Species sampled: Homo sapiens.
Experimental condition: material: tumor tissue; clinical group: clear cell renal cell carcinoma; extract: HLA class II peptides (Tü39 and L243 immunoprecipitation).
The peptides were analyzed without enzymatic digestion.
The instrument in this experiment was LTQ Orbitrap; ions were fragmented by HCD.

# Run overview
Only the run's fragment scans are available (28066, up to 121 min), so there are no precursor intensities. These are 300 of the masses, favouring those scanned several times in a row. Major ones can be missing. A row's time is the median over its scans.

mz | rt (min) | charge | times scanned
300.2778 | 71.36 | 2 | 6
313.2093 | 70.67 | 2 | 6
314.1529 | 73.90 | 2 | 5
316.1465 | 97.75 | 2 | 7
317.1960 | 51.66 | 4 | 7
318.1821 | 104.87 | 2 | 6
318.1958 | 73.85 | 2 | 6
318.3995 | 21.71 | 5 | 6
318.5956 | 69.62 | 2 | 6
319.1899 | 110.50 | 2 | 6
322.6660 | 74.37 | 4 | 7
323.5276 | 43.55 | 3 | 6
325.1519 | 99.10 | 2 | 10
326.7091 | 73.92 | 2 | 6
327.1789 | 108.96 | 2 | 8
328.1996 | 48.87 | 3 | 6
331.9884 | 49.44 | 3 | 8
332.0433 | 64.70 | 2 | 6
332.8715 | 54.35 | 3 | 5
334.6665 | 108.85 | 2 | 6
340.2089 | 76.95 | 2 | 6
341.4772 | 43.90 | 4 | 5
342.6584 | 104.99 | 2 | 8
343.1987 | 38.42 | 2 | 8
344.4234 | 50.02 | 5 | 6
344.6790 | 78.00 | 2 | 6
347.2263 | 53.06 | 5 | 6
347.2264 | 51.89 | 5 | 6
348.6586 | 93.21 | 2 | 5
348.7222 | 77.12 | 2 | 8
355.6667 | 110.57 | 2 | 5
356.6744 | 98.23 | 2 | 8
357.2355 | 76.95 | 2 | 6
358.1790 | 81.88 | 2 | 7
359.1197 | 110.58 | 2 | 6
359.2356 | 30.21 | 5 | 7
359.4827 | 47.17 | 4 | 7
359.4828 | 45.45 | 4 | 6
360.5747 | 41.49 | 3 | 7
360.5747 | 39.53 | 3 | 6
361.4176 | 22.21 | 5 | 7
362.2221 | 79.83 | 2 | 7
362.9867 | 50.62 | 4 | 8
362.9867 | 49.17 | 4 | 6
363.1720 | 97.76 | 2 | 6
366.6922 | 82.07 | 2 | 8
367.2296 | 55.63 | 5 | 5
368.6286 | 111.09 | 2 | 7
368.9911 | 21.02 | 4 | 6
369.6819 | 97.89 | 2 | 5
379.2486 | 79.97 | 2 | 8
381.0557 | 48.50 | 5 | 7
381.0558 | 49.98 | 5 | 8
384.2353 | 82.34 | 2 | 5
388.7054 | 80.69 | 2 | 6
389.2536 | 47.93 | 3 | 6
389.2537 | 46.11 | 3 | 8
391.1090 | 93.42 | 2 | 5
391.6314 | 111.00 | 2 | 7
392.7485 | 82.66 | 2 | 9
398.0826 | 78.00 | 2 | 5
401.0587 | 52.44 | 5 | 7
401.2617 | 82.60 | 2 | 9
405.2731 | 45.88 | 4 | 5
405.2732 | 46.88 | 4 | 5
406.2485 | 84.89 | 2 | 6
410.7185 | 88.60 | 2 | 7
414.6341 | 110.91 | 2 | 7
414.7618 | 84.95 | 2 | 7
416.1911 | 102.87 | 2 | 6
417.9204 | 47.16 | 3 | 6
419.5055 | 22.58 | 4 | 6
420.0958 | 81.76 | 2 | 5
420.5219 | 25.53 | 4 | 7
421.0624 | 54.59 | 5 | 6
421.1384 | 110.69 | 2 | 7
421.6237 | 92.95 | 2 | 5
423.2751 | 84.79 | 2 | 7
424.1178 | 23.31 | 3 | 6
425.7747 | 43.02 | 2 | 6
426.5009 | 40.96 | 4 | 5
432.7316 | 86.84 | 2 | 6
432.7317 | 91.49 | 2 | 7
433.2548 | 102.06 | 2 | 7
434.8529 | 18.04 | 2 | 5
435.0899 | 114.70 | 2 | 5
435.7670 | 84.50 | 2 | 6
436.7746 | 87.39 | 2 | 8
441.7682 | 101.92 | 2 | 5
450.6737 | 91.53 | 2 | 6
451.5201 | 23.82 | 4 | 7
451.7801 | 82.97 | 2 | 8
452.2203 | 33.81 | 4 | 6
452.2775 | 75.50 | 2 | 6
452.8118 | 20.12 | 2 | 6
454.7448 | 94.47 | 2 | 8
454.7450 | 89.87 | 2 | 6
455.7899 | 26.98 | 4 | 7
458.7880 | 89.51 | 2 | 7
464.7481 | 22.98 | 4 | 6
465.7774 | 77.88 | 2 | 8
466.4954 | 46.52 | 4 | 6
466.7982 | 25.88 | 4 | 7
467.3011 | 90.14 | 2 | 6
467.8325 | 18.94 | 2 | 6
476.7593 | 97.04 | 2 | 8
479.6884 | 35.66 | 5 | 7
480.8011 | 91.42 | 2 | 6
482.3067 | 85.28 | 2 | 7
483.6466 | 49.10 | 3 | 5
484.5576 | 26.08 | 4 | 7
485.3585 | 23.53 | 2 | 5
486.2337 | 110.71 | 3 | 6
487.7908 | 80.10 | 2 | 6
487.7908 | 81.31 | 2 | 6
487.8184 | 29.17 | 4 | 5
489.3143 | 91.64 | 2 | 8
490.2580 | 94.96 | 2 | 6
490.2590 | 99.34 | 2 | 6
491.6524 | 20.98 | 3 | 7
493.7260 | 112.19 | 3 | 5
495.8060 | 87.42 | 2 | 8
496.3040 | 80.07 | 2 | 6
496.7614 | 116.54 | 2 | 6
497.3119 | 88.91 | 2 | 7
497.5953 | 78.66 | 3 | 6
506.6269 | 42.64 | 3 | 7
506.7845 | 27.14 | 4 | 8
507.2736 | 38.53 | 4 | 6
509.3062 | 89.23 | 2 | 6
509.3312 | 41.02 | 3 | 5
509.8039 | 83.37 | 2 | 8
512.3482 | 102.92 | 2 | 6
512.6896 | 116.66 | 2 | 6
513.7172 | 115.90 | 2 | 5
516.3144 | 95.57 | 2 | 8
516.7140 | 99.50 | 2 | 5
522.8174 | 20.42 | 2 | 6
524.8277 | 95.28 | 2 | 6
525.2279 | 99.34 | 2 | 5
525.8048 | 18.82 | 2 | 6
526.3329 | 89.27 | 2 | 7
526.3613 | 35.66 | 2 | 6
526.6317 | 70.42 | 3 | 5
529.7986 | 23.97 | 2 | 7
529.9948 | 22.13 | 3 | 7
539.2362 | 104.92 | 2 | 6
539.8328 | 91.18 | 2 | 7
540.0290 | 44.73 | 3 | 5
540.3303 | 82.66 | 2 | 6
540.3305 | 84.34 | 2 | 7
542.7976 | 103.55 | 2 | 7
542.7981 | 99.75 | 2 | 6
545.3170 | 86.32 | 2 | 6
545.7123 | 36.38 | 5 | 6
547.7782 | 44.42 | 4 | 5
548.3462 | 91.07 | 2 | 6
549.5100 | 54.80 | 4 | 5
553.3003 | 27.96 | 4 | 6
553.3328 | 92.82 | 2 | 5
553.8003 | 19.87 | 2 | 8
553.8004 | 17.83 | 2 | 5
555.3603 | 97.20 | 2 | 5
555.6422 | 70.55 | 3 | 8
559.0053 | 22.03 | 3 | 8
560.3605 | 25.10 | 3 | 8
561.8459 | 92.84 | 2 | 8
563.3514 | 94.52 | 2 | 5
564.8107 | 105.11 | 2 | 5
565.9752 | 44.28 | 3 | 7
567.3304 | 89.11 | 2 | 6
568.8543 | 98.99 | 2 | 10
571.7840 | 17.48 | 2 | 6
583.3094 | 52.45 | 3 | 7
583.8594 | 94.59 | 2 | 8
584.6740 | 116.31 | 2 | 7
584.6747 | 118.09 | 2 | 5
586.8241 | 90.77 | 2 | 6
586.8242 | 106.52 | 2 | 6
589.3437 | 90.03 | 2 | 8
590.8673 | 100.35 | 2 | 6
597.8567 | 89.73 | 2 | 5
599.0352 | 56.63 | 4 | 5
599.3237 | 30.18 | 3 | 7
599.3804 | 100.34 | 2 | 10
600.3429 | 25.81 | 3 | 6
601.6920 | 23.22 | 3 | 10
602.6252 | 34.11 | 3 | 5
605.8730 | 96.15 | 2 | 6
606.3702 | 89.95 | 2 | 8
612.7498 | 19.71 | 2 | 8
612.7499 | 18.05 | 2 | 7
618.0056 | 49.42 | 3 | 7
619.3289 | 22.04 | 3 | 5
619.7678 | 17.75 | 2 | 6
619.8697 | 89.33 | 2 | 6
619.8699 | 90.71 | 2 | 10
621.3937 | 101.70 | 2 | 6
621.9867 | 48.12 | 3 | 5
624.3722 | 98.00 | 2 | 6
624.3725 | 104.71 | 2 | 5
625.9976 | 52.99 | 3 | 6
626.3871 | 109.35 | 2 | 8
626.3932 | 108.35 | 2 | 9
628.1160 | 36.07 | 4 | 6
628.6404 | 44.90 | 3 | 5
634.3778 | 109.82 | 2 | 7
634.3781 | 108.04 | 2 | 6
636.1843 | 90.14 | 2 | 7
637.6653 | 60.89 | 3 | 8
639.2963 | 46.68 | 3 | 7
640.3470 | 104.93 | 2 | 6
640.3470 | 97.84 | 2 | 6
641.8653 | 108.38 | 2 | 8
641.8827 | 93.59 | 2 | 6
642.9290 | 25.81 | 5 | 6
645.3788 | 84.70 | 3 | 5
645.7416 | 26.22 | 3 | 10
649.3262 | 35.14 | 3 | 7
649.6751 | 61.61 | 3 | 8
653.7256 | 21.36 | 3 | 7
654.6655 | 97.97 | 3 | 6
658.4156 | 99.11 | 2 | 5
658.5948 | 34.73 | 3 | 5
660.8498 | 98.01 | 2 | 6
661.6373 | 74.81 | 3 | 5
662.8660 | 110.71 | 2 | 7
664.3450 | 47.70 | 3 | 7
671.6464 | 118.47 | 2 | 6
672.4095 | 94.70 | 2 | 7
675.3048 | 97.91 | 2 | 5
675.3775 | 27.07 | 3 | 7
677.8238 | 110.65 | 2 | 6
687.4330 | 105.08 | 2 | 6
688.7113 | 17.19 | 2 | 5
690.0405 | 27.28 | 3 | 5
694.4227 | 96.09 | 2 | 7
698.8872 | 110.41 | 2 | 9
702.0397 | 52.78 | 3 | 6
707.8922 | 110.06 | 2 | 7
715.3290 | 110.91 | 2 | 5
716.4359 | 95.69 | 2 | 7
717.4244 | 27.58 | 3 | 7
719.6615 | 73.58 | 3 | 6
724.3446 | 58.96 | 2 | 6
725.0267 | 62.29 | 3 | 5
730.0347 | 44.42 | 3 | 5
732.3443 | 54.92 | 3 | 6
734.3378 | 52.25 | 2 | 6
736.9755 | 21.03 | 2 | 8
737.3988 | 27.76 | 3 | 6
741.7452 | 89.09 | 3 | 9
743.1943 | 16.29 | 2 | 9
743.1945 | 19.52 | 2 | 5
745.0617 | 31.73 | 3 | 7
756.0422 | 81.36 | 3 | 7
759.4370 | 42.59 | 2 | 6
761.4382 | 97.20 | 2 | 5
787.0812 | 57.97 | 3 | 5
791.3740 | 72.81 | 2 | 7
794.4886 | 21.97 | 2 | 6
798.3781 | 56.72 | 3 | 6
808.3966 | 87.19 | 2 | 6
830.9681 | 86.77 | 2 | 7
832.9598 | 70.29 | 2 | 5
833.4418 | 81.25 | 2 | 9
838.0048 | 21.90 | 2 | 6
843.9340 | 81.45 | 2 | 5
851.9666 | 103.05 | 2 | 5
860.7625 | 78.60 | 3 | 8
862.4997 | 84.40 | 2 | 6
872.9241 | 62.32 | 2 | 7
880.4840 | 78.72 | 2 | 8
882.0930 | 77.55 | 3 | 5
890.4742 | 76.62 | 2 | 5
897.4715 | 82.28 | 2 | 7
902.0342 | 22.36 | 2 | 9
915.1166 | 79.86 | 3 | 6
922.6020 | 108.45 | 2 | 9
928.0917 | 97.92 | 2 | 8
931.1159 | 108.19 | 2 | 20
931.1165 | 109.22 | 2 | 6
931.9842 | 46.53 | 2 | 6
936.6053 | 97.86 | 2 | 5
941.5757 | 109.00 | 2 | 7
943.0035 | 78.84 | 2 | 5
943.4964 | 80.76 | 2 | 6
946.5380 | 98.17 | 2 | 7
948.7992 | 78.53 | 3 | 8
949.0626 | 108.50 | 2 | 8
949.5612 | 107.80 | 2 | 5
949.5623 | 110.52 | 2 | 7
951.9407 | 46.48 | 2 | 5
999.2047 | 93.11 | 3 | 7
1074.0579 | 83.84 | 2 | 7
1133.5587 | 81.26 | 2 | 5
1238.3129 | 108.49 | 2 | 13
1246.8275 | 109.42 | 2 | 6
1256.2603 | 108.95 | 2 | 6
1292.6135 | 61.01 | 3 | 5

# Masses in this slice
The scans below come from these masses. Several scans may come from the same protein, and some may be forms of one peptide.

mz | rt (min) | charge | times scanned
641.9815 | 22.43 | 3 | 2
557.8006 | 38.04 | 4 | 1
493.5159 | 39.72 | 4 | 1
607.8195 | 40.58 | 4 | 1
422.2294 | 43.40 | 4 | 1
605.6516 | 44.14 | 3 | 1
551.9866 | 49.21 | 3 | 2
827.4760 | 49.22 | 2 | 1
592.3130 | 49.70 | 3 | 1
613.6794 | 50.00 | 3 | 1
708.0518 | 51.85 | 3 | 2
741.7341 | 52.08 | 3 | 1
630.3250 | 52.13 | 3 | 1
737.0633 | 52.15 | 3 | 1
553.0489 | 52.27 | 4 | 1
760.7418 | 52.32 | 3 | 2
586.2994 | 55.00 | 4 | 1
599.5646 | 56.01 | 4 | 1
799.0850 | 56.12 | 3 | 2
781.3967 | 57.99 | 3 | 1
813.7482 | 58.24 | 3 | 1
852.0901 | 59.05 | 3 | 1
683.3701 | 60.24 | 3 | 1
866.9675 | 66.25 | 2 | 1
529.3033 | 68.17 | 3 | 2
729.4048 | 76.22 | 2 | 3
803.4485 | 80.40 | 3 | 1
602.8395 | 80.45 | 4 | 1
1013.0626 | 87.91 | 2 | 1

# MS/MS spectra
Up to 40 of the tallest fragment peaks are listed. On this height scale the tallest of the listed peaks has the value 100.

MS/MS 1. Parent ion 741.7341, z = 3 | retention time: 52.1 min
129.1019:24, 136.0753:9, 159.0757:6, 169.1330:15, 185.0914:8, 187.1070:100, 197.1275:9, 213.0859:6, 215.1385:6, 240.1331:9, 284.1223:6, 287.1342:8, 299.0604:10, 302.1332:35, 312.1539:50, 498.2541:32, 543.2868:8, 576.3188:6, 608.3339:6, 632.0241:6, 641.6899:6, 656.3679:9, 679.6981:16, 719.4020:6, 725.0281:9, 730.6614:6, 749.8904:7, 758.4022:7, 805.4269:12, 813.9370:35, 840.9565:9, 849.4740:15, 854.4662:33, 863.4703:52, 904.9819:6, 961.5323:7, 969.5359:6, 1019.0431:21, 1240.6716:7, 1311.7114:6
Peak labels:
187.11,y2 +PA
302.13,y3 +D
498.25,y5 +PV
840.96,y15^2+
904.98,y16^2+ +Q
159.08,b2 +TG
287.13,b3 +Q
543.29,b5 +KQ
656.37,b6 +I
1240.67,b10
749.89,b13^2+ +GSN
813.94,b14^2+ +K
863.47,b15^2+ +V
961.53,b17^2+ +PV
1019.04,b18^2+ +D
284.12,y3-18
805.43,b14-17^2+
854.47,b15-18^2+
169.13,internal VP-28
185.09,internal DP-28
197.13,internal VP
213.09,internal DP
312.15,internal PVD
Best match: TGQKQIWRIEGSNKVPVDPA (secure)
Protein: Gelsolin (GSN, P06396)

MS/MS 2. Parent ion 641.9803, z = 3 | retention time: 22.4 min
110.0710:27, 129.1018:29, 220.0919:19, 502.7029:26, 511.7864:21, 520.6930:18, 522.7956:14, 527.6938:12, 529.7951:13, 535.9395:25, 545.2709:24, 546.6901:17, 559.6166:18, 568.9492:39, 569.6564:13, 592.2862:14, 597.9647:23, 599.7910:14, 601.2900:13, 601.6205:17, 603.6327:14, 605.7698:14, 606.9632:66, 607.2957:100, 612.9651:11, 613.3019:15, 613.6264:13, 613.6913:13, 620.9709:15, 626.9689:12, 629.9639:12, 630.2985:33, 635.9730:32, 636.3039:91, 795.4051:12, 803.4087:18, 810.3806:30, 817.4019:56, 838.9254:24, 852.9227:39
Peak labels:
220.09,y2 +NS
810.38,y7
817.40,b13^2+
852.92,b14^2+ +A
838.93,y14-18^2+
635.97,precursor-18^3+
636.30,precursor-17^3+
110.07,imm(H)
Best match: DNQERKTELPREHANS (uncertain)
Protein: SPARC-like protein 1 (SPARCL1, Q14515), if the peptide is right

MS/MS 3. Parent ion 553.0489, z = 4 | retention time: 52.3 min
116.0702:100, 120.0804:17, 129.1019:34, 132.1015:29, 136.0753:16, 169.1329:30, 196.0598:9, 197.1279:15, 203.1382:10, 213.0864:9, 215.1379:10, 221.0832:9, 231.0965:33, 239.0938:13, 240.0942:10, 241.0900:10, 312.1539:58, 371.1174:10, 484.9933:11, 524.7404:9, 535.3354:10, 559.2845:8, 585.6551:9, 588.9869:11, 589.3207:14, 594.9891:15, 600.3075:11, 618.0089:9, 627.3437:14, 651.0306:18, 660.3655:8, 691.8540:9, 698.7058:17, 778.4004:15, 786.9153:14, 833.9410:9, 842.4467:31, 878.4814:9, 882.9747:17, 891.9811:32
Peak labels:
116.07,y1 +P
231.10,y2 +D
600.31,b6
778.40,b14^2+
842.45,b15^2+ +K
891.98,b16^2+ +V
594.99,b16^3+
627.34,b17^3+ +P
660.37,b18^3+ +V
698.71,b19^3+ +D
213.09,y2-18
312.15,y3-18
833.94,b15-17^2+
882.97,b16-18^2+
169.13,internal VP-28
197.13,internal VP
Best match: GTGQKQIWRIEGSNKVPVDP (probable)
Protein: Gelsolin (GSN, P06396)

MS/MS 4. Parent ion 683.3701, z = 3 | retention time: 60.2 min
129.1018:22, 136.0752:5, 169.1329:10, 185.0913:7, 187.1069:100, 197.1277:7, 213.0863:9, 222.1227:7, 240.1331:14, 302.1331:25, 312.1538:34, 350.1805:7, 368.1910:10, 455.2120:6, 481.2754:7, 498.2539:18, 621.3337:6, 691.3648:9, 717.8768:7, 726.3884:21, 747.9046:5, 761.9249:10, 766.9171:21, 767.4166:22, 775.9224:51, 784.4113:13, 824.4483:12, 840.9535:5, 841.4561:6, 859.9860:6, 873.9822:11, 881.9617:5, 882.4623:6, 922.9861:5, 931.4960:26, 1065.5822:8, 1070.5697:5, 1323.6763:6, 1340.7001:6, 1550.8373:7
Against scan 1, this peptide measures about 175.09 Da lighter. Shared peaks include that scan's y2, y3, y5 and y15^2+. Shifted by that mass, divided by the ion's charge: scan 1's b5 to 368.19 (b3 here), b6 to 481.28 (b4 here), b10 to 1065.58 (b8 here), b14^2+ to 726.39 (b12^2+ here), b15^2+ to 775.92 (b13^2+ here).
Peak labels:
187.11,y2 +PA
302.13,y3 +D
498.25,y5 +PV
784.41,y14^2+
840.95,y15^2+ +I
240.13,b2 +(pyro)-QK
368.19,b3 +Q
481.28,b4 +I
1065.58,b8
1323.68,b11 +GSN
726.39,b12^2+ +K
1550.84,b13 +V
775.92,b13^2+
824.45,b14^2+ +P
873.98,b15^2+ +V
931.50,b16^2+ +D
222.12,b2-18
350.18,b3-18
717.88,b12-17^2+
766.92,b13-18^2+
767.42,b13-17^2+
922.99,b16-17^2+
169.13,internal VP-28
185.09,internal DP-28
197.13,internal VP
213.09,internal DP
312.15,internal PVD
841.46,y15^2+ iso1
Best match: (pyro)-QKQIWRIEGSNKVPVDPA (secure)
Protein: Gelsolin (GSN, P06396)

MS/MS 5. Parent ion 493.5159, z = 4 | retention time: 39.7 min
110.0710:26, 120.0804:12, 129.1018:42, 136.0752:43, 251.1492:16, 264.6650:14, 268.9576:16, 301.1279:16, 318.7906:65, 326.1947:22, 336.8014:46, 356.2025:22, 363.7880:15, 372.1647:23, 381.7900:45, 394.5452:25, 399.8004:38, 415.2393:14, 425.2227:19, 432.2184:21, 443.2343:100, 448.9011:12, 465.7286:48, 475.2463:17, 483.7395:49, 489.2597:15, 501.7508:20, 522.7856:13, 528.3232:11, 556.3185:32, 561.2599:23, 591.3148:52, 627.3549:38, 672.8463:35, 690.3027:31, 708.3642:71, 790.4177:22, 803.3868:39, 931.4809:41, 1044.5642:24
Peak labels:
432.22,y3 +QRE
561.26,y4 +E
690.30,y5 +E
803.39,y6 +I
931.48,y7 +K
1044.56,y8 +L
522.79,y8^2+
591.31,y9^2+ +H
394.55,y9^3+
672.85,y10^2+ +Y
448.90,y10^3+
708.36,y11^2+ +A
356.20,b3 +RAQ
443.23,b4 +S
556.32,b5 +I
627.35,b6 +A
790.42,b7 +Y
425.22,b4-18
415.24,a4
528.32,a5
489.26,precursor-17^4+
251.15,internal HL
301.13,internal YH
372.16,internal AYH
110.07,imm(H)
136.08,imm(Y)
Best match: RAQSIAYHLKIEEQRE (secure)
Protein: SPARC-like protein 1 (SPARCL1, Q14515)

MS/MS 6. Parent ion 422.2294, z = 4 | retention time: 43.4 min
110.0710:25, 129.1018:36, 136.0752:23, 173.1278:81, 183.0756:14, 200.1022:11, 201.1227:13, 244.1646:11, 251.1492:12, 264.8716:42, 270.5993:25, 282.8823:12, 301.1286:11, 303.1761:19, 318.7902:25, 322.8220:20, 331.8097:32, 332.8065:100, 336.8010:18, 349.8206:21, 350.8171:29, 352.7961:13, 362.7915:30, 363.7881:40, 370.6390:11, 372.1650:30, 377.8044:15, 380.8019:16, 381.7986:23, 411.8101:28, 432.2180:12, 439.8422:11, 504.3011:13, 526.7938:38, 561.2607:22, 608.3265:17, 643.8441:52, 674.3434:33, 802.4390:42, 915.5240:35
Peak labels:
303.18,y2 +QR
432.22,y3 +E
561.26,y4 +E
674.34,y5 +I
802.44,y6 +K
915.52,y7 +L
526.79,y8^2+ +H
608.33,y9^2+ +Y
643.84,y10^2+ +A
200.10,b2 +AQ
183.08,b2-17
372.17,internal AYH
110.07,imm(H)
136.08,imm(Y)
Best match: AQSIAYHLKIEEQR (secure)
Protein: SPARC-like protein 1 (SPARCL1, Q14515)

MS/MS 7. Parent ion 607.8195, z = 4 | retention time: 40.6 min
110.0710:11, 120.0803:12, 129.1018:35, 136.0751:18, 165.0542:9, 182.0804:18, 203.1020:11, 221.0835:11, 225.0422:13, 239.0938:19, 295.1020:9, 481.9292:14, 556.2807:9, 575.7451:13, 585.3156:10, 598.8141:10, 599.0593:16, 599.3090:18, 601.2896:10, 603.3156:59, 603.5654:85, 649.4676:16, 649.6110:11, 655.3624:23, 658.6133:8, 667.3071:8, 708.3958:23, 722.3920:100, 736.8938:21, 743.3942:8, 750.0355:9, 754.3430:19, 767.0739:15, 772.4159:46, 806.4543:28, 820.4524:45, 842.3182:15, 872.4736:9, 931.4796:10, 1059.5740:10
Peak labels:
931.48,y7
1059.57,y8 +K
655.36,y10^2+ +HL
736.89,y11^2+ +Y
772.42,y12^2+ +A
872.47,y14^2+ +SI
743.39,y18^3+
767.07,y19^3+ +A
129.10,y1-18
667.31,b6-18
754.34,b7-18
603.32,precursor-18^4+
603.57,precursor-17^4+
110.07,imm(H)
136.08,imm(Y)
Best match: EAERAQSIAYHLKIEEQREK (probable)
Protein: SPARC-like protein 1 (SPARCL1, Q14515)

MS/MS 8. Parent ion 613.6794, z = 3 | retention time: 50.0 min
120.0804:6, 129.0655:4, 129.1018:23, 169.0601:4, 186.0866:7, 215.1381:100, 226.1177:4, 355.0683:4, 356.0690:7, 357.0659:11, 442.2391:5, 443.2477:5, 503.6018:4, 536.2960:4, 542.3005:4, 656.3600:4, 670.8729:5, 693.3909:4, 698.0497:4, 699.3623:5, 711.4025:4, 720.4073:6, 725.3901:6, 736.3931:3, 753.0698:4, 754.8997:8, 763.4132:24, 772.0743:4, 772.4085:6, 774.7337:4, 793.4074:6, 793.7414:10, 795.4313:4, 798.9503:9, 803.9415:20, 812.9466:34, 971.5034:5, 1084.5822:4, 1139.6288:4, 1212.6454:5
Peak labels:
215.14,y2 +PV
186.09,b2 +GQ
442.24,b4 +KQ
1139.63,b9
699.36,b12^2+ +GSN
763.41,b13^2+ +K
812.95,b14^2+ +V
169.06,b2-17
754.90,b13-17^2+
803.94,b14-18^2+
Best match: GQKQIWRIEGSNKVPV (probable)
Protein: Gelsolin (GSN, P06396)

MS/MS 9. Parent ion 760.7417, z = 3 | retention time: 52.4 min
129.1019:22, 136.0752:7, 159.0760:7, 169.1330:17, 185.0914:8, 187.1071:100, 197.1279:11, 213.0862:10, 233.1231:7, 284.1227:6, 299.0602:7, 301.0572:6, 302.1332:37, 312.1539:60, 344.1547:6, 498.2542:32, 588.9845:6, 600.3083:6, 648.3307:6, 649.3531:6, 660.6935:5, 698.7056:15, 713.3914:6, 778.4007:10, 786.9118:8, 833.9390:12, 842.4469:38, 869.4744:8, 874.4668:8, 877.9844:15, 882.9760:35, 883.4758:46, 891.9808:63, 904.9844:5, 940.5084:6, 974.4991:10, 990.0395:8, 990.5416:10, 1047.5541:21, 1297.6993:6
Against scan 1, the neutral mass is about 57.02 Da heavier. Shared peaks include scan 1's y2, y3, y5 and y16^2+. Moved by the same mass, divided by the ion's charge: scan 1's b3 to 344.15 (b4 here), b5 to 600.31 (b6 here), b6 to 713.39 (b7 here), b10 to 1297.70 (b11 here), b13^2+ to 778.40 (b14^2+ here).
Peak labels:
187.11,y2 +PA
302.13,y3 +D
498.25,y5 +PV
904.98,y16^2+
159.08,b2 +GT
344.15,b4 +GQ
600.31,b6 +KQ
713.39,b7 +I
1297.70,b11
649.35,b11^2+
778.40,b14^2+ +GSN
842.45,b15^2+ +K
891.98,b16^2+ +V
940.51,b17^2+ +P
990.04,b18^2+ +V
1047.55,b19^2+ +D
284.12,y3-18
833.94,b15-17^2+
882.98,b16-18^2+
883.48,b16-17^2+
169.13,internal VP-28
185.09,internal DP-28
197.13,internal VP
213.09,internal DP
312.15,internal PVD
990.54,b18^2+ iso1
Best match: GTGQKQIWRIEGSNKVPVDPA (secure)
Protein: Gelsolin (GSN, P06396)

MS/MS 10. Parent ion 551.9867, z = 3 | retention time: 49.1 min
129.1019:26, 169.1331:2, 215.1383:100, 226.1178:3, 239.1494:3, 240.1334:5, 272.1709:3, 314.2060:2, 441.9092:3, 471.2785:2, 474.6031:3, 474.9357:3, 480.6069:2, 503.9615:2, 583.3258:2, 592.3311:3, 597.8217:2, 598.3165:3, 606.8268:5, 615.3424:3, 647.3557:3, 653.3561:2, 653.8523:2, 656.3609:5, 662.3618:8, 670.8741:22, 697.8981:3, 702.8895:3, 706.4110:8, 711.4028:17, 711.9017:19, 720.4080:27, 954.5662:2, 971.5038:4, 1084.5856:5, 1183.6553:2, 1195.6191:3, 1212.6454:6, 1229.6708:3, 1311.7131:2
Relative to scan 8, the neutral mass is about 185.08 Da lighter. Shared peaks include that scan's y2. Moved by the same mass, divided by the ion's charge: scan 8's b12^2+ to 606.83 (b10^2+ here), b13^2+ to 670.87 (b11^2+ here), b14^2+ to 720.41 (b12^2+ here).
Peak labels:
215.14,y2 +PV
314.21,y3 +V
1212.65,b10
606.83,b10^2+
670.87,b11^2+ +K
720.41,b12^2+ +V
239.15,b2-18
240.13,b2-17
1195.62,b10-17
597.82,b10-18^2+
598.32,b10-17^2+
662.36,b11-17^2+
711.40,b12-18^2+
711.90,b12-17^2+
Best match: KQIWRIEGSNKVPV (probable)
Protein: Gelsolin (GSN, P06396)

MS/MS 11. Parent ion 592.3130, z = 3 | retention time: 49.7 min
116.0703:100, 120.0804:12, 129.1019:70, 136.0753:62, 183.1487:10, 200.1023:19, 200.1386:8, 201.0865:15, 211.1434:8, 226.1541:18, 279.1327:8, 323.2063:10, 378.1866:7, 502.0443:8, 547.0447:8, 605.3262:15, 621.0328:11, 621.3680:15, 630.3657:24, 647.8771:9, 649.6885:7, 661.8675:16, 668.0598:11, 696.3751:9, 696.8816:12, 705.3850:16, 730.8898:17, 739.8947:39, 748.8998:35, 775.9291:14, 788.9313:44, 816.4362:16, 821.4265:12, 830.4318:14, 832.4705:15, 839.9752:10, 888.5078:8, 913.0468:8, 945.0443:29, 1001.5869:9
Peak labels:
116.07,y1 +P
279.13,y2 +Y
605.33,b10^2+
661.87,b11^2+ +L
705.39,b12^2+ +S
748.90,b13^2+ +S
830.43,b14^2+ +Y
696.38,b12-18^2+
739.89,b13-18^2+
821.43,b14-18^2+
200.14,internal AK
120.08,imm(F)
136.08,imm(Y)
696.88,b12-18^2+ iso1
Best match: LAKFHVDRNQLSSYP (probable)
Protein: Chondroadherin (CHAD, O15335)

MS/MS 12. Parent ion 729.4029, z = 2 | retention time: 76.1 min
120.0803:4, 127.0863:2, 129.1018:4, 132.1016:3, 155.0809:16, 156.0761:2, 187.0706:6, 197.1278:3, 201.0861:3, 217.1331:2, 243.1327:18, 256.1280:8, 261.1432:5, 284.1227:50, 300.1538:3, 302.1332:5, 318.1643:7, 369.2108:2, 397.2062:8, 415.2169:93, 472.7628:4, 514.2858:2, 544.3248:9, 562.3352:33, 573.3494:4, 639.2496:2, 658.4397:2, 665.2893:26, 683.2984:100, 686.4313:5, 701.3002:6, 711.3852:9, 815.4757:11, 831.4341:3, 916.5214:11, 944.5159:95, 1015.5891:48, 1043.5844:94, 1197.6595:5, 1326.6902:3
Peak labels:
132.10,y1 +L
261.14,y2 +E
318.16,y3 +G
415.22,y4 +P
514.29,y5 +V
573.35,b5
686.43,b6 +I
815.48,b7 +E
944.52,b8 +E
472.76,b8^2+
1043.58,b9 +V
1197.66,b11 +PG
1326.69,b12 +E
243.13,y2-18
300.15,y3-18
397.21,y4-18
658.44,a6
916.52,a8
1015.59,a9
127.09,internal PG-28
155.08,internal PG
187.07,internal GE
197.13,internal VP
284.12,internal PGE
120.08,imm(F)
Best match: IGRFVIEEVPGEL (secure)
Protein: Gelsolin (GSN, P06396)

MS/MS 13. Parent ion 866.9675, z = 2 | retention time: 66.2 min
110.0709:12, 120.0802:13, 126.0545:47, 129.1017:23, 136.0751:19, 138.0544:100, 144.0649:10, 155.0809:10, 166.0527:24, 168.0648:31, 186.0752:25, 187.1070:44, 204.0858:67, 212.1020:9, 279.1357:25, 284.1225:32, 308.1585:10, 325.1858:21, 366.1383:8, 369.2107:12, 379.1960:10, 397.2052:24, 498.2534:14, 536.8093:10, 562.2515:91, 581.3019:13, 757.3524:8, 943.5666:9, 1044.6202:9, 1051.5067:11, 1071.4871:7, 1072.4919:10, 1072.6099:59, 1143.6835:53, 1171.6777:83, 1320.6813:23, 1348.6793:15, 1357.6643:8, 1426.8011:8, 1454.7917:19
Peak labels:
166.05,y1 +M(ox)
279.14,y2 +L
562.25,y5 +PGE
943.57,b8
1072.61,b9 +E
536.81,b9^2+
1171.68,b10 +V
1454.79,b13 +PGE
498.25,y5-64
1044.62,a9
1143.68,a10
1426.80,a13
284.12,internal PGE
397.21,internal PGEL
120.08,imm(F)
Best match: KIGRFVIEEVPGELM(ox) (probable)
Protein: Gelsolin (GSN, P06396)

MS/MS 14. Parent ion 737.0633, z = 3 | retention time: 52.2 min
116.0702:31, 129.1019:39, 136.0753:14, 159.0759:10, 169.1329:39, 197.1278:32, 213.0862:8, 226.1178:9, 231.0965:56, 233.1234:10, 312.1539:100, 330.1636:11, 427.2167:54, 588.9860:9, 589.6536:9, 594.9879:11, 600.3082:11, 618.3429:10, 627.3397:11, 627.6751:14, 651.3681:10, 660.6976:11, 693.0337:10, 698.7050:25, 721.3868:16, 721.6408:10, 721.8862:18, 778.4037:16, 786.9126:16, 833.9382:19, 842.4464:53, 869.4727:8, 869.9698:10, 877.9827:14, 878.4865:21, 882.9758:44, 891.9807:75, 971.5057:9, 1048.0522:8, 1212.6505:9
Same neutral mass as scan 3, at another charge and at about the same time. The peaks in common include scan 3's b6, b14^2+, b15^2+, b16^2+, y1 and y2.
Peak labels:
116.07,y1 +P
231.10,y2 +D
330.16,y3 +V
427.22,y4 +P
869.47,y15^2+
159.08,b2 +GT
600.31,b6
778.40,b14^2+
842.45,b15^2+ +K
891.98,b16^2+ +V
213.09,y2-18
312.15,y3-18
833.94,b15-17^2+
882.98,b16-18^2+
169.13,internal VP-28
197.13,internal VP
869.97,y15^2+ iso1
Best match: GTGQKQIWRIEGSNKVPVDP (secure)
Protein: Gelsolin (GSN, P06396)

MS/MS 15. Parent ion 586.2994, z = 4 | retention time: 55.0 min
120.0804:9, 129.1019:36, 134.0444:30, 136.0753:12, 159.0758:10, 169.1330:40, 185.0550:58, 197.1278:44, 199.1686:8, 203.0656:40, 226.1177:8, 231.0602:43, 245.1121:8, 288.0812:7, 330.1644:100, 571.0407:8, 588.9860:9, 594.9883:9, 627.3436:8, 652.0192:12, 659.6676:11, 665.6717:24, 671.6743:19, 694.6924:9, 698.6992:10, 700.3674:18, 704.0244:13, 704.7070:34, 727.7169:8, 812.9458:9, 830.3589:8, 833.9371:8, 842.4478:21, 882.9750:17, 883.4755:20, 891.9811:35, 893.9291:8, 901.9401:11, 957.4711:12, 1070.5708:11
Peak labels:
134.04,y1 +D
330.16,y3 +PV
700.37,y12^2+
652.02,y17^3+
704.71,y19^3+ +GT
231.06,b2 +DD
288.08,b3 +G
830.36,b8
957.47,b17^2+
671.67,b18^3+ +V
704.02,b19^3+ +P
203.07,a2
159.08,internal GT
169.13,internal VP-28
197.13,internal VP
Best match: DDGTGQKQIWRIEGSNKVPVD (probable)
Protein: Gelsolin (GSN, P06396)

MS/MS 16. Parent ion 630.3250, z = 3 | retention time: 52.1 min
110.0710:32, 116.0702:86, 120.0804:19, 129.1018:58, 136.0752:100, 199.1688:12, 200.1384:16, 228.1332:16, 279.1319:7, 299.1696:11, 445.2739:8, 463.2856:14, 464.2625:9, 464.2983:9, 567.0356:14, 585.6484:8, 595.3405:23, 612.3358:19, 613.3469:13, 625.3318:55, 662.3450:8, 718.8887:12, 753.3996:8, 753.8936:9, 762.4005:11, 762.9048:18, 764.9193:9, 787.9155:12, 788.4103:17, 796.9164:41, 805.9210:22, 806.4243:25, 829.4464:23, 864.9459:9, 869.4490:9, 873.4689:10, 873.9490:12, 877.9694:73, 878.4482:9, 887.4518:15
Against scan 11, the neutral mass is about 114.04 Da heavier. Recurring here: scan 11's y1 and y2. Moved by the same mass, divided by the ion's charge: scan 11's b10^2+ to 662.35 (b11^2+ here), b11^2+ to 718.89 (b12^2+ here), b12^2+ to 762.40 (b13^2+ here), b13^2+ to 805.92 (b14^2+ here), b14^2+ to 887.45 (b15^2+ here).
Peak labels:
116.07,y1 +P
279.13,y2 +Y
228.13,b2 +NL
299.17,b3 +A
662.35,b11^2+
718.89,b12^2+ +L
762.40,b13^2+ +S
805.92,b14^2+ +S
887.45,b15^2+ +Y
753.40,b13-18^2+
753.89,b13-17^2+
796.92,b14-18^2+
878.45,b15-18^2+
200.14,a2
110.07,imm(H)
120.08,imm(F)
136.08,imm(Y)
762.90,b13^2+ iso1
806.42,b14^2+ iso1
Best match: NLAKFHVDRNQLSSYP (probable)
Protein: Chondroadherin (CHAD, O15335)

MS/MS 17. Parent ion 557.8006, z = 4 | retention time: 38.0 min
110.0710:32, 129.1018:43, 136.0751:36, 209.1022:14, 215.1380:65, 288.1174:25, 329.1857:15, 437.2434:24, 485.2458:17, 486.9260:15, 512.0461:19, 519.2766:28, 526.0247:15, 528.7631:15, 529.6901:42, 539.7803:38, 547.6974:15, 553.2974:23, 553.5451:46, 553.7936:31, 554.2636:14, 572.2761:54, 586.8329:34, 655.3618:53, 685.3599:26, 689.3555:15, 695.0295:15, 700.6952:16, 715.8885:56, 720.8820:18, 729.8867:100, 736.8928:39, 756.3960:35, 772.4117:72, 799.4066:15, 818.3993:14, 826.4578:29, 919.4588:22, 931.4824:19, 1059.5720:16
Relative to scan 7, the neutral mass is about 200.08 Da lighter. Shared peaks include scan 7's y7, y8, y10^2+, y11^2+ and y12^2+.
Peak labels:
689.36,y5
818.40,y6 +E
931.48,y7 +I
1059.57,y8 +K
586.83,y9^2+ +L
655.36,y10^2+ +H
437.24,y10^3+
736.89,y11^2+ +Y
772.41,y12^2+ +A
485.25,b4
572.28,b5 +S
685.36,b6 +I
756.40,b7 +A
919.46,b8 +Y
528.76,b9^2+ +H
129.10,y1-18
554.26,b5-18
553.30,precursor-18^4+
553.55,precursor-17^4+
110.07,imm(H)
136.08,imm(Y)
553.79,precursor-17^4+ iso1
Best match: ERAQSIAYHLKIEEQREK (secure)
Protein: SPARC-like protein 1 (SPARCL1, Q14515)

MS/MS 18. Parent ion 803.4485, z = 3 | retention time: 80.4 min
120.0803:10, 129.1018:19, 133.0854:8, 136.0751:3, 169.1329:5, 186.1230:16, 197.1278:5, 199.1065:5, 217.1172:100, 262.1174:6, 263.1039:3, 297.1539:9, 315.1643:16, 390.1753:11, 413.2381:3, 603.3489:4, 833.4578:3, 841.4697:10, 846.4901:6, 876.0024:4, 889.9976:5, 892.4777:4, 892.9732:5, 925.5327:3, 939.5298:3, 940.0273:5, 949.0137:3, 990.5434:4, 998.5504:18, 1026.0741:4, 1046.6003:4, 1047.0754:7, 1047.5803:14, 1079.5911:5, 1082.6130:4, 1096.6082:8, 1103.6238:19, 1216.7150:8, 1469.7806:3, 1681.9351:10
Peak labels:
217.12,y2 +PT
413.24,y4 +PV
1047.58,y18^2+
186.12,b2 +GK
315.16,b3 +E
892.48,b15^2+
949.01,b16^2+ +L
998.55,b17^2+ +V
1047.08,b18^2+ +P
1096.61,b19^2+ +V
199.11,y2-18
1681.94,y14-17
841.47,y14-17^2+
990.54,y17-17^2+
297.15,b3-18
169.13,internal VP-28
197.13,internal VP
263.10,internal FD
120.08,imm(F)
892.97,b15^2+ iso1
Best match: GKEPGLQIWRVEKFDLVPVPT (probable)
Protein: Gelsolin (GSN, P06396)

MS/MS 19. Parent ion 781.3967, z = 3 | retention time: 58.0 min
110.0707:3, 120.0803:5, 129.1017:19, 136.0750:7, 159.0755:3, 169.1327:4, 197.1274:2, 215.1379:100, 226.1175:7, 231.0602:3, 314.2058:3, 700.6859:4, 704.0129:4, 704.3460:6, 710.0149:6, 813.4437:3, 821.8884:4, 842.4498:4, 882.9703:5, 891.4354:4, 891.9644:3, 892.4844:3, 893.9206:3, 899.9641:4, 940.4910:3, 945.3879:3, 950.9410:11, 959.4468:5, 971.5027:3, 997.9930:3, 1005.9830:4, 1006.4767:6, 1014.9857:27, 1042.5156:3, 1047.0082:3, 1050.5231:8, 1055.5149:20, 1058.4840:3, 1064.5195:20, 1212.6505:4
Relative to scan 8, the neutral mass is about 503.15 Da heavier. The peaks in common include that scan's y2. Moved by the same mass, divided by the ion's charge: that scan's b4 to 945.39 (b9 here), b12^2+ to 950.94 (b17^2+ here), b13^2+ to 1014.99 (b18^2+ here), b14^2+ to 1064.52 (b19^2+ here).
Peak labels:
215.14,y2 +PV
314.21,y3 +V
231.06,b2 +DD
945.39,b9
821.89,b14^2+
893.92,b16^2+ +GS
950.94,b17^2+ +N
1014.99,b18^2+ +K
1064.52,b19^2+ +V
197.13,y2-18
1005.98,b18-18^2+
1006.48,b18-17^2+
1055.51,b19-18^2+
159.08,internal GT
Best match: DDDGTGQKQIWRIEGSNKVPV (probable)
Protein: Gelsolin (GSN, P06396)

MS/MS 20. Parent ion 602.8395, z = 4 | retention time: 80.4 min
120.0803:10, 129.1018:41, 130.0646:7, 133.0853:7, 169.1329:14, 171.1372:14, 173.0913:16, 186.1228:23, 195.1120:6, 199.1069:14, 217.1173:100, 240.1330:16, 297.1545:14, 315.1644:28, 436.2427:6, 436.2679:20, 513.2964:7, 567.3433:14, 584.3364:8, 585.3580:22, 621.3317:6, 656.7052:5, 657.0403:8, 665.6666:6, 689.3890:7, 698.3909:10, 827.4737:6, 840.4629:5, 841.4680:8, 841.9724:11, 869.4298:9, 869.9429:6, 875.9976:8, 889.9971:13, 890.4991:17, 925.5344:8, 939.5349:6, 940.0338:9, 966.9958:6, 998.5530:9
The same neutral mass as scan 18, in a different charge state and at about the same time. The peaks in common include that scan's b2, b3, b17^2+ and y2.
Peak labels:
217.12,y2 +PT
186.12,b2 +GK
315.16,b3 +E
998.55,b17^2+
698.39,b18^3+ +P
199.11,y2-18
841.47,y14-17^2+
297.15,b3-18
120.08,imm(F)
841.97,y14-17^2+ iso1
Best match: GKEPGLQIWRVEKFDLVPVPT (probable)
Protein: Gelsolin (GSN, P06396)

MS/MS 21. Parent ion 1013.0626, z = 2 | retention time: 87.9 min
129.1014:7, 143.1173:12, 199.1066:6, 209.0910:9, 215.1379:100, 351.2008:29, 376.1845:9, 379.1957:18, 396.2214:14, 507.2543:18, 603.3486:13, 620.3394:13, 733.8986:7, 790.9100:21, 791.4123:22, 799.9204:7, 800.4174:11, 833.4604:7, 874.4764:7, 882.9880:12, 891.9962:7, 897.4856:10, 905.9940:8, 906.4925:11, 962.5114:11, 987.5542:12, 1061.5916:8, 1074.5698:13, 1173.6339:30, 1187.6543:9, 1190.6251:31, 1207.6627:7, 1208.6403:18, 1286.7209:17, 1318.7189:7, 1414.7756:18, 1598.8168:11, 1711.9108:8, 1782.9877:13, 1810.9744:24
Peak labels:
215.14,y2 +PV
1208.64,b10
1598.82,b13 +KFD
799.92,b13^2+
1711.91,b14 +L
1810.97,b15 +V
905.99,b15^2+
209.09,b2-18
379.20,b4-18
507.25,b5-18
620.34,b6-18
962.51,b8-18
1061.59,b9-18
1190.63,b10-18
1318.72,b11-18
733.90,b12-17^2+
790.91,b13-18^2+
791.41,b13-17^2+
897.49,b15-17^2+
199.11,a2
1782.99,a15
376.18,internal FDL
396.22,internal PGLQ
800.42,b13^2+ iso1
906.49,b15^2+ iso1
Best match: EPGLQIWRVEKFDLVPV (probable)
Protein: Gelsolin (GSN, P06396)

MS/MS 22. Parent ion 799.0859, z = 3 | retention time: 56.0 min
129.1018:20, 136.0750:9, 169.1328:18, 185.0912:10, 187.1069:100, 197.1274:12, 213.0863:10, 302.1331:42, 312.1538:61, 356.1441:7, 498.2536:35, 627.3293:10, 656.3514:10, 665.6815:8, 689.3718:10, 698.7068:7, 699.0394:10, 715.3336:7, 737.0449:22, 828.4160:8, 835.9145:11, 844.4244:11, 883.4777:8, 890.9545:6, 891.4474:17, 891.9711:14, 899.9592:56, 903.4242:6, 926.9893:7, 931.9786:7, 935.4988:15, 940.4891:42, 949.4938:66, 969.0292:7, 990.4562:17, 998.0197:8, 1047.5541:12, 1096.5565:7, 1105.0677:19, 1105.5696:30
Relative to scan 9, the neutral mass is about 115.03 Da heavier. The peaks in common include scan 9's y2, y3 and y5. Shifted by that mass, divided by the ion's charge: scan 9's b6 to 715.33 (b7 here), b7 to 828.42 (b8 here), b14^2+ to 835.91 (b15^2+ here), b15^2+ to 899.96 (b16^2+ here), b16^2+ to 949.49 (b17^2+ here).
Peak labels:
187.11,y2 +PA
302.13,y3 +D
498.25,y5 +PV
969.03,y17^2+
715.33,b7
828.42,b8 +I
835.91,b15^2+
899.96,b16^2+ +K
949.49,b17^2+ +V
998.02,b18^2+ +P
1047.55,b19^2+ +V
1105.07,b20^2+ +D
890.95,b16-18^2+
891.45,b16-17^2+
940.49,b17-18^2+
1096.56,b20-17^2+
169.13,internal VP-28
185.09,internal DP-28
197.13,internal VP
213.09,internal DP
312.15,internal PVD
1105.57,b20^2+ iso1
Best match: DGTGQKQIWRIEGSNKVPVDPA (probable)
Protein: Gelsolin (GSN, P06396)

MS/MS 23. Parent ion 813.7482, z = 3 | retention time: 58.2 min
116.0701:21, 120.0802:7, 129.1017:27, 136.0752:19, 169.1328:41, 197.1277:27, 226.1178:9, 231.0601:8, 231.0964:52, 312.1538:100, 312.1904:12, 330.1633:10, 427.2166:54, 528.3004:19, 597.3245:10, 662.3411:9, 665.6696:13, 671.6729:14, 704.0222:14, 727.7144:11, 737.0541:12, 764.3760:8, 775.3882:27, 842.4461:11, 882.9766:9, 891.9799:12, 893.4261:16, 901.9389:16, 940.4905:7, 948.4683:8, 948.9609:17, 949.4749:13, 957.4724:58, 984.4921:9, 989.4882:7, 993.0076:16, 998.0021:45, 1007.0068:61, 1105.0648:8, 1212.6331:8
Against scan 15, the neutral mass is about 97.05 Da heavier. Recurring here: scan 15's b2 and b17^2+. Shifted by that mass, divided by the ion's charge: that scan's y1 to 231.10 (y2 here), y3 to 427.22 (y4 here), y19^3+ to 737.05 (y20^3+ here).
Peak labels:
116.07,y1 +P
231.10,y2 +D
330.16,y3 +V
427.22,y4 +P
737.05,y20^3+
231.06,b2 +DD
764.38,b13^2+
893.43,b16^2+ +GSN
957.47,b17^2+ +K
1007.01,b18^2+ +V
1105.06,b20^2+ +PV
312.15,y3-18
948.47,b17-18^2+
948.96,b17-17^2+
998.00,b18-18^2+
169.13,internal VP-28
197.13,internal VP
Best match: DDGTGQKQIWRIEGSNKVPVDP (probable)
Protein: Gelsolin (GSN, P06396)

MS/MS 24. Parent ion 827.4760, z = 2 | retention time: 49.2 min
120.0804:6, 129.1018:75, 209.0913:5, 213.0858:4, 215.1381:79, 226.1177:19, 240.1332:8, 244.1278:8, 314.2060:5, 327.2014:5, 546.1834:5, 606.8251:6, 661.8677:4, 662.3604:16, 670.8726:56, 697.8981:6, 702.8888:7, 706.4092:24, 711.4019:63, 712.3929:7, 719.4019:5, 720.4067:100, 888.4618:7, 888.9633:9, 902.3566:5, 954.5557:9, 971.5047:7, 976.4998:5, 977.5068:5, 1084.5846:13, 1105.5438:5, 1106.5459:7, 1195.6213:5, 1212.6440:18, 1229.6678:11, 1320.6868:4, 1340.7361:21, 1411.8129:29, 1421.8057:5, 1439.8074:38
Same neutral mass as scan 10, at another charge and at about the same time. Shared peaks include that scan's b10, b10^2+, b11^2+, b12^2+, y2 and y3.
Peak labels:
215.14,y2 +PV
314.21,y3 +V
954.56,b7
1212.64,b10 +GSN
606.83,b10^2+
1340.74,b11 +K
670.87,b11^2+
1439.81,b12 +V
720.41,b12^2+
240.13,b2-17
1195.62,b10-17
661.87,b11-18^2+
662.36,b11-17^2+
1421.81,b12-18
711.40,b12-18^2+
1411.81,a12
Best match: KQIWRIEGSNKVPV (probable)
Protein: Gelsolin (GSN, P06396)

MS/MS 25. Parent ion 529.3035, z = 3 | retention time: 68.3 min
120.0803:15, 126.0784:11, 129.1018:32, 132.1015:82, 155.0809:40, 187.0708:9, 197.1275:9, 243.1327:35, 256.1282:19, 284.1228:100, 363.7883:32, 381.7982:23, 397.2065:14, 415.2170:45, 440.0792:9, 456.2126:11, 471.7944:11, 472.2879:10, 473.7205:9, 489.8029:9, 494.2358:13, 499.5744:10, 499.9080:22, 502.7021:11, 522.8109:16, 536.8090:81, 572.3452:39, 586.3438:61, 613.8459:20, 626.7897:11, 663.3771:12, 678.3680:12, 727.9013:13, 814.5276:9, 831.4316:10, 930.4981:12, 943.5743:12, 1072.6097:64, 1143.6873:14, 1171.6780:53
Compared with scan 12, this peptide measures about 128.10 Da heavier. Recurring here: scan 12's y1 and y4. Moved by the same mass, divided by the ion's charge: that scan's b6 to 814.53 (b7 here), b7 to 943.57 (b8 here), b8 to 1072.61 (b9 here), b8^2+ to 536.81 (b9^2+ here), b9 to 1171.68 (b10 here).
Peak labels:
132.10,y1 +L
415.22,y4 +PGE
814.53,b7
943.57,b8 +E
472.29,b8^2+
1072.61,b9 +E
536.81,b9^2+
1171.68,b10 +V
586.34,b10^2+
663.38,b12^2+ +PG
727.90,b13^2+ +E
243.13,y2-18
397.21,y4-18
1143.69,a10
155.08,internal PG
187.07,internal GE
197.13,internal VP
284.12,internal PGE
120.08,imm(F)
Best match: KIGRFVIEEVPGEL (probable)
Protein: Gelsolin (GSN, P06396)

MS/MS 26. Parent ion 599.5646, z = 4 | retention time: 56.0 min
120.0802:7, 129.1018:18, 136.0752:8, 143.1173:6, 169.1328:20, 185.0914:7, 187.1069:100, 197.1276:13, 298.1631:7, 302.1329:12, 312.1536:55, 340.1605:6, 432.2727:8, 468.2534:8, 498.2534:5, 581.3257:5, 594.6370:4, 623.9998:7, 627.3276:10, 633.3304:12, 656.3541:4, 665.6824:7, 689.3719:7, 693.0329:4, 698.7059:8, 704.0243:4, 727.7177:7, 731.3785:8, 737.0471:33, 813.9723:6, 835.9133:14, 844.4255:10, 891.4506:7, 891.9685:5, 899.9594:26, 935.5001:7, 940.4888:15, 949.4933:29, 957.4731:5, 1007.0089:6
The same neutral mass as scan 22, at another charge and at about the same time. The peaks in common include scan 22's b15^2+, b16^2+, b17^2+, y2, y3 and y5.
Peak labels:
187.11,y2 +PA
302.13,y3 +D
498.25,y5 +PV
835.91,b15^2+
899.96,b16^2+ +K
949.49,b17^2+ +V
633.33,b17^3+
665.68,b18^3+ +P
698.71,b19^3+ +V
737.05,b20^3+ +D
891.45,b16-17^2+
940.49,b17-18^2+
169.13,internal VP-28
197.13,internal VP
312.15,internal PVD
Best match: DGTGQKQIWRIEGSNKVPVDPA (probable)
Protein: Gelsolin (GSN, P06396)

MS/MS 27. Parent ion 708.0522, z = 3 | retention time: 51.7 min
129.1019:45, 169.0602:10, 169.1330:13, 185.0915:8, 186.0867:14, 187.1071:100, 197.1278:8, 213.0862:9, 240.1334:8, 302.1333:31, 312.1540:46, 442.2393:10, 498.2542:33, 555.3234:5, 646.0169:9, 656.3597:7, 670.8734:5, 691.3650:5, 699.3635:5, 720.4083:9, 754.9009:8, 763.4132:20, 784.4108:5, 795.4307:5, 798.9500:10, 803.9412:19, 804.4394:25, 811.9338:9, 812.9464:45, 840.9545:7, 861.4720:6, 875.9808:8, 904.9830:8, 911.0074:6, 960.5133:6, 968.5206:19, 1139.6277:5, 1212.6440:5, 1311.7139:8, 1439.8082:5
Compared with scan 1, this peptide measures about 101.05 Da lighter. Shared peaks include that scan's y2, y3, y5, y15^2+ and y16^2+. Shifted by that mass, divided by the ion's charge: that scan's b3 to 186.09 (b2 here), b5 to 442.24 (b4 here), b6 to 555.32 (b5 here), b10 to 1139.63 (b9 here), b13^2+ to 699.36 (b12^2+ here).
Peak labels:
187.11,y2 +PA
302.13,y3 +D
498.25,y5 +PV
784.41,y14^2+
840.95,y15^2+ +I
904.98,y16^2+ +Q
186.09,b2 +GQ
442.24,b4 +KQ
555.32,b5 +I
1139.63,b9
699.36,b12^2+ +GSN
763.41,b13^2+ +K
812.95,b14^2+ +V
861.47,b15^2+ +P
911.01,b16^2+ +V
968.52,b17^2+ +D
960.51,y17-17^2+
169.06,b2-17
754.90,b13-17^2+
803.94,b14-18^2+
804.44,b14-17^2+
169.13,internal VP-28
185.09,internal DP-28
197.13,internal VP
213.09,internal DP
312.15,internal PVD
Best match: GQKQIWRIEGSNKVPVDPA (secure)
Protein: Gelsolin (GSN, P06396)

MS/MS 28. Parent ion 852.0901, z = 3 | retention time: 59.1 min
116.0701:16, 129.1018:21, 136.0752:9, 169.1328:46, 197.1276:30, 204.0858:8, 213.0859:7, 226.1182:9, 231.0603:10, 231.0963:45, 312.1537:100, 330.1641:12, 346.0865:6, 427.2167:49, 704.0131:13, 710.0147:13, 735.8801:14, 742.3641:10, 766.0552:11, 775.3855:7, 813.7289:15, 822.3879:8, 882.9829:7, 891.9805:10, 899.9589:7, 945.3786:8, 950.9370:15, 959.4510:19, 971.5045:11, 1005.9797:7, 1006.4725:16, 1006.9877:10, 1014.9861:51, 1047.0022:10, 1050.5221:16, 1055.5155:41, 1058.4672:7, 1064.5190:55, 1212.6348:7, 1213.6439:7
Against scan 23, the neutral mass is about 115.03 Da heavier. Shared peaks include scan 23's b2, y1, y2, y3 and y4. Moved by the same mass, divided by the ion's charge: scan 23's b16^2+ to 950.94 (b17^2+ here), b17^2+ to 1014.99 (b18^2+ here), b18^2+ to 1064.52 (b19^2+ here).
Peak labels:
116.07,y1 +P
231.10,y2 +D
330.16,y3 +V
427.22,y4 +P
231.06,b2 +DD
346.09,b3 +D
945.38,b9
1058.47,b10 +I
950.94,b17^2+
1014.99,b18^2+ +K
1064.52,b19^2+ +V
213.09,y2-18
312.15,y3-18
1005.98,b18-18^2+
1006.47,b18-17^2+
1055.52,b19-18^2+
169.13,internal VP-28
197.13,internal VP
Best match: DDDGTGQKQIWRIEGSNKVPVDP (probable)
Protein: Gelsolin (GSN, P06396)

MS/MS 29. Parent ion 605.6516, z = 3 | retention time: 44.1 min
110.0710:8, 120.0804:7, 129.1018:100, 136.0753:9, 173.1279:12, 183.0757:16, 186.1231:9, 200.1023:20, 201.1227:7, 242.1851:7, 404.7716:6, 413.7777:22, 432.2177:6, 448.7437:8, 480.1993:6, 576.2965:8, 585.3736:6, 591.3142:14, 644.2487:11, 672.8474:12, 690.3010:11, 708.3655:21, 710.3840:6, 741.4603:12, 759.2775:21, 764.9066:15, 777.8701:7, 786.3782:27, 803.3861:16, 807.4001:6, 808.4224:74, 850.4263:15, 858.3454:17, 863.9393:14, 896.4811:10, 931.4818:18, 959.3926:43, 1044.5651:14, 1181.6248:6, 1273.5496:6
Relative to scan 6, this peptide measures about 129.04 Da heavier. Recurring here: scan 6's b2. Moved by the same mass: scan 6's y2 to 432.22 (y3 here), y4 to 690.30 (y5 here), y5 to 803.39 (y6 here), y6 to 931.48 (y7 here), y7 to 1044.57 (y8 here).
Peak labels:
432.22,y3 +QRE
690.30,y5 +EE
803.39,y6 +I
931.48,y7 +K
1044.57,y8 +L
1181.62,y9 +H
591.31,y9^2+
672.85,y10^2+ +Y
708.37,y11^2+ +A
764.91,y12^2+ +I
808.42,y13^2+ +S
200.10,b2 +AQ
863.94,y14-17^2+
183.08,b2-17
173.13,internal SI-28
201.12,internal SI
242.19,internal LK
110.07,imm(H)
136.08,imm(Y)
Best match: AQSIAYHLKIEEQRE (secure)
Protein: SPARC-like protein 1 (SPARCL1, Q14515)

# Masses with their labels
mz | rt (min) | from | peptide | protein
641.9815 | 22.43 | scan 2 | DNQERKTELPREHANS (uncertain) | SPARCL1, if the peptide is right
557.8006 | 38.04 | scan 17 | ERAQSIAYHLKIEEQREK | SPARCL1
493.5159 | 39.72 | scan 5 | RAQSIAYHLKIEEQRE | SPARCL1
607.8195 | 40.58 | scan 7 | EAERAQSIAYHLKIEEQREK | SPARCL1
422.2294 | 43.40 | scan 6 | AQSIAYHLKIEEQR | SPARCL1
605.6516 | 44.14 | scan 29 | AQSIAYHLKIEEQRE | SPARCL1
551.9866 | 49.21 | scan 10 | KQIWRIEGSNKVPV | GSN
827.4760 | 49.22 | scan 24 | KQIWRIEGSNKVPV | GSN
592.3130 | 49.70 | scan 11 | LAKFHVDRNQLSSYP | CHAD
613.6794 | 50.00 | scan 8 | GQKQIWRIEGSNKVPV | GSN
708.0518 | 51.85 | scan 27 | GQKQIWRIEGSNKVPVDPA | GSN
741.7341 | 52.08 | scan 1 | TGQKQIWRIEGSNKVPVDPA | GSN
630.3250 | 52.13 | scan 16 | NLAKFHVDRNQLSSYP | CHAD
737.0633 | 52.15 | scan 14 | GTGQKQIWRIEGSNKVPVDP | GSN
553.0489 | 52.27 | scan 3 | GTGQKQIWRIEGSNKVPVDP | GSN
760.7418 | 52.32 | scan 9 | GTGQKQIWRIEGSNKVPVDPA | GSN
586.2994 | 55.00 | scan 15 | DDGTGQKQIWRIEGSNKVPVD | GSN
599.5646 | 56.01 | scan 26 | DGTGQKQIWRIEGSNKVPVDPA | GSN
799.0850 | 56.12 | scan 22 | DGTGQKQIWRIEGSNKVPVDPA | GSN
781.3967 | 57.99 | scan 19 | DDDGTGQKQIWRIEGSNKVPV | GSN
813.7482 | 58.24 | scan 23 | DDGTGQKQIWRIEGSNKVPVDP | GSN
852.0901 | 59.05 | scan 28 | DDDGTGQKQIWRIEGSNKVPVDP | GSN
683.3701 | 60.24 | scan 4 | (pyro)-QKQIWRIEGSNKVPVDPA | GSN
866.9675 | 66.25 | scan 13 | KIGRFVIEEVPGELM(ox) | GSN
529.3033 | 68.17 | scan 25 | KIGRFVIEEVPGEL | GSN
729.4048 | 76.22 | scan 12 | IGRFVIEEVPGEL | GSN
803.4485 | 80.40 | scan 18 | GKEPGLQIWRVEKFDLVPVPT | GSN
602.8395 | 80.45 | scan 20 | GKEPGLQIWRVEKFDLVPVPT | GSN
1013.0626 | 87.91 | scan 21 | EPGLQIWRVEKFDLVPV | GSN

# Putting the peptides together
- Scans 1, 3, 4, 8, 9, 10, 12, 13, 14, 15, 18, 19, 20, 21, 22, 23, 24, 25, 26, 27 and 28: 17 peptides of Gelsolin (GSN, P06396). These scans cover residues 63-83, 440-463 and 675-689 of its 782 residues.
- Scans 5, 6, 7, 17 and 29: 5 peptides of SPARC-like protein 1 (SPARCL1, Q14515). These scans cover residues 370-389 of its 664 residues. Scan 2 may belong here too.
- Scans 11 and 16: 2 peptides of Chondroadherin (CHAD, O15335). These scans cover residues 196-211 of its 359 residues.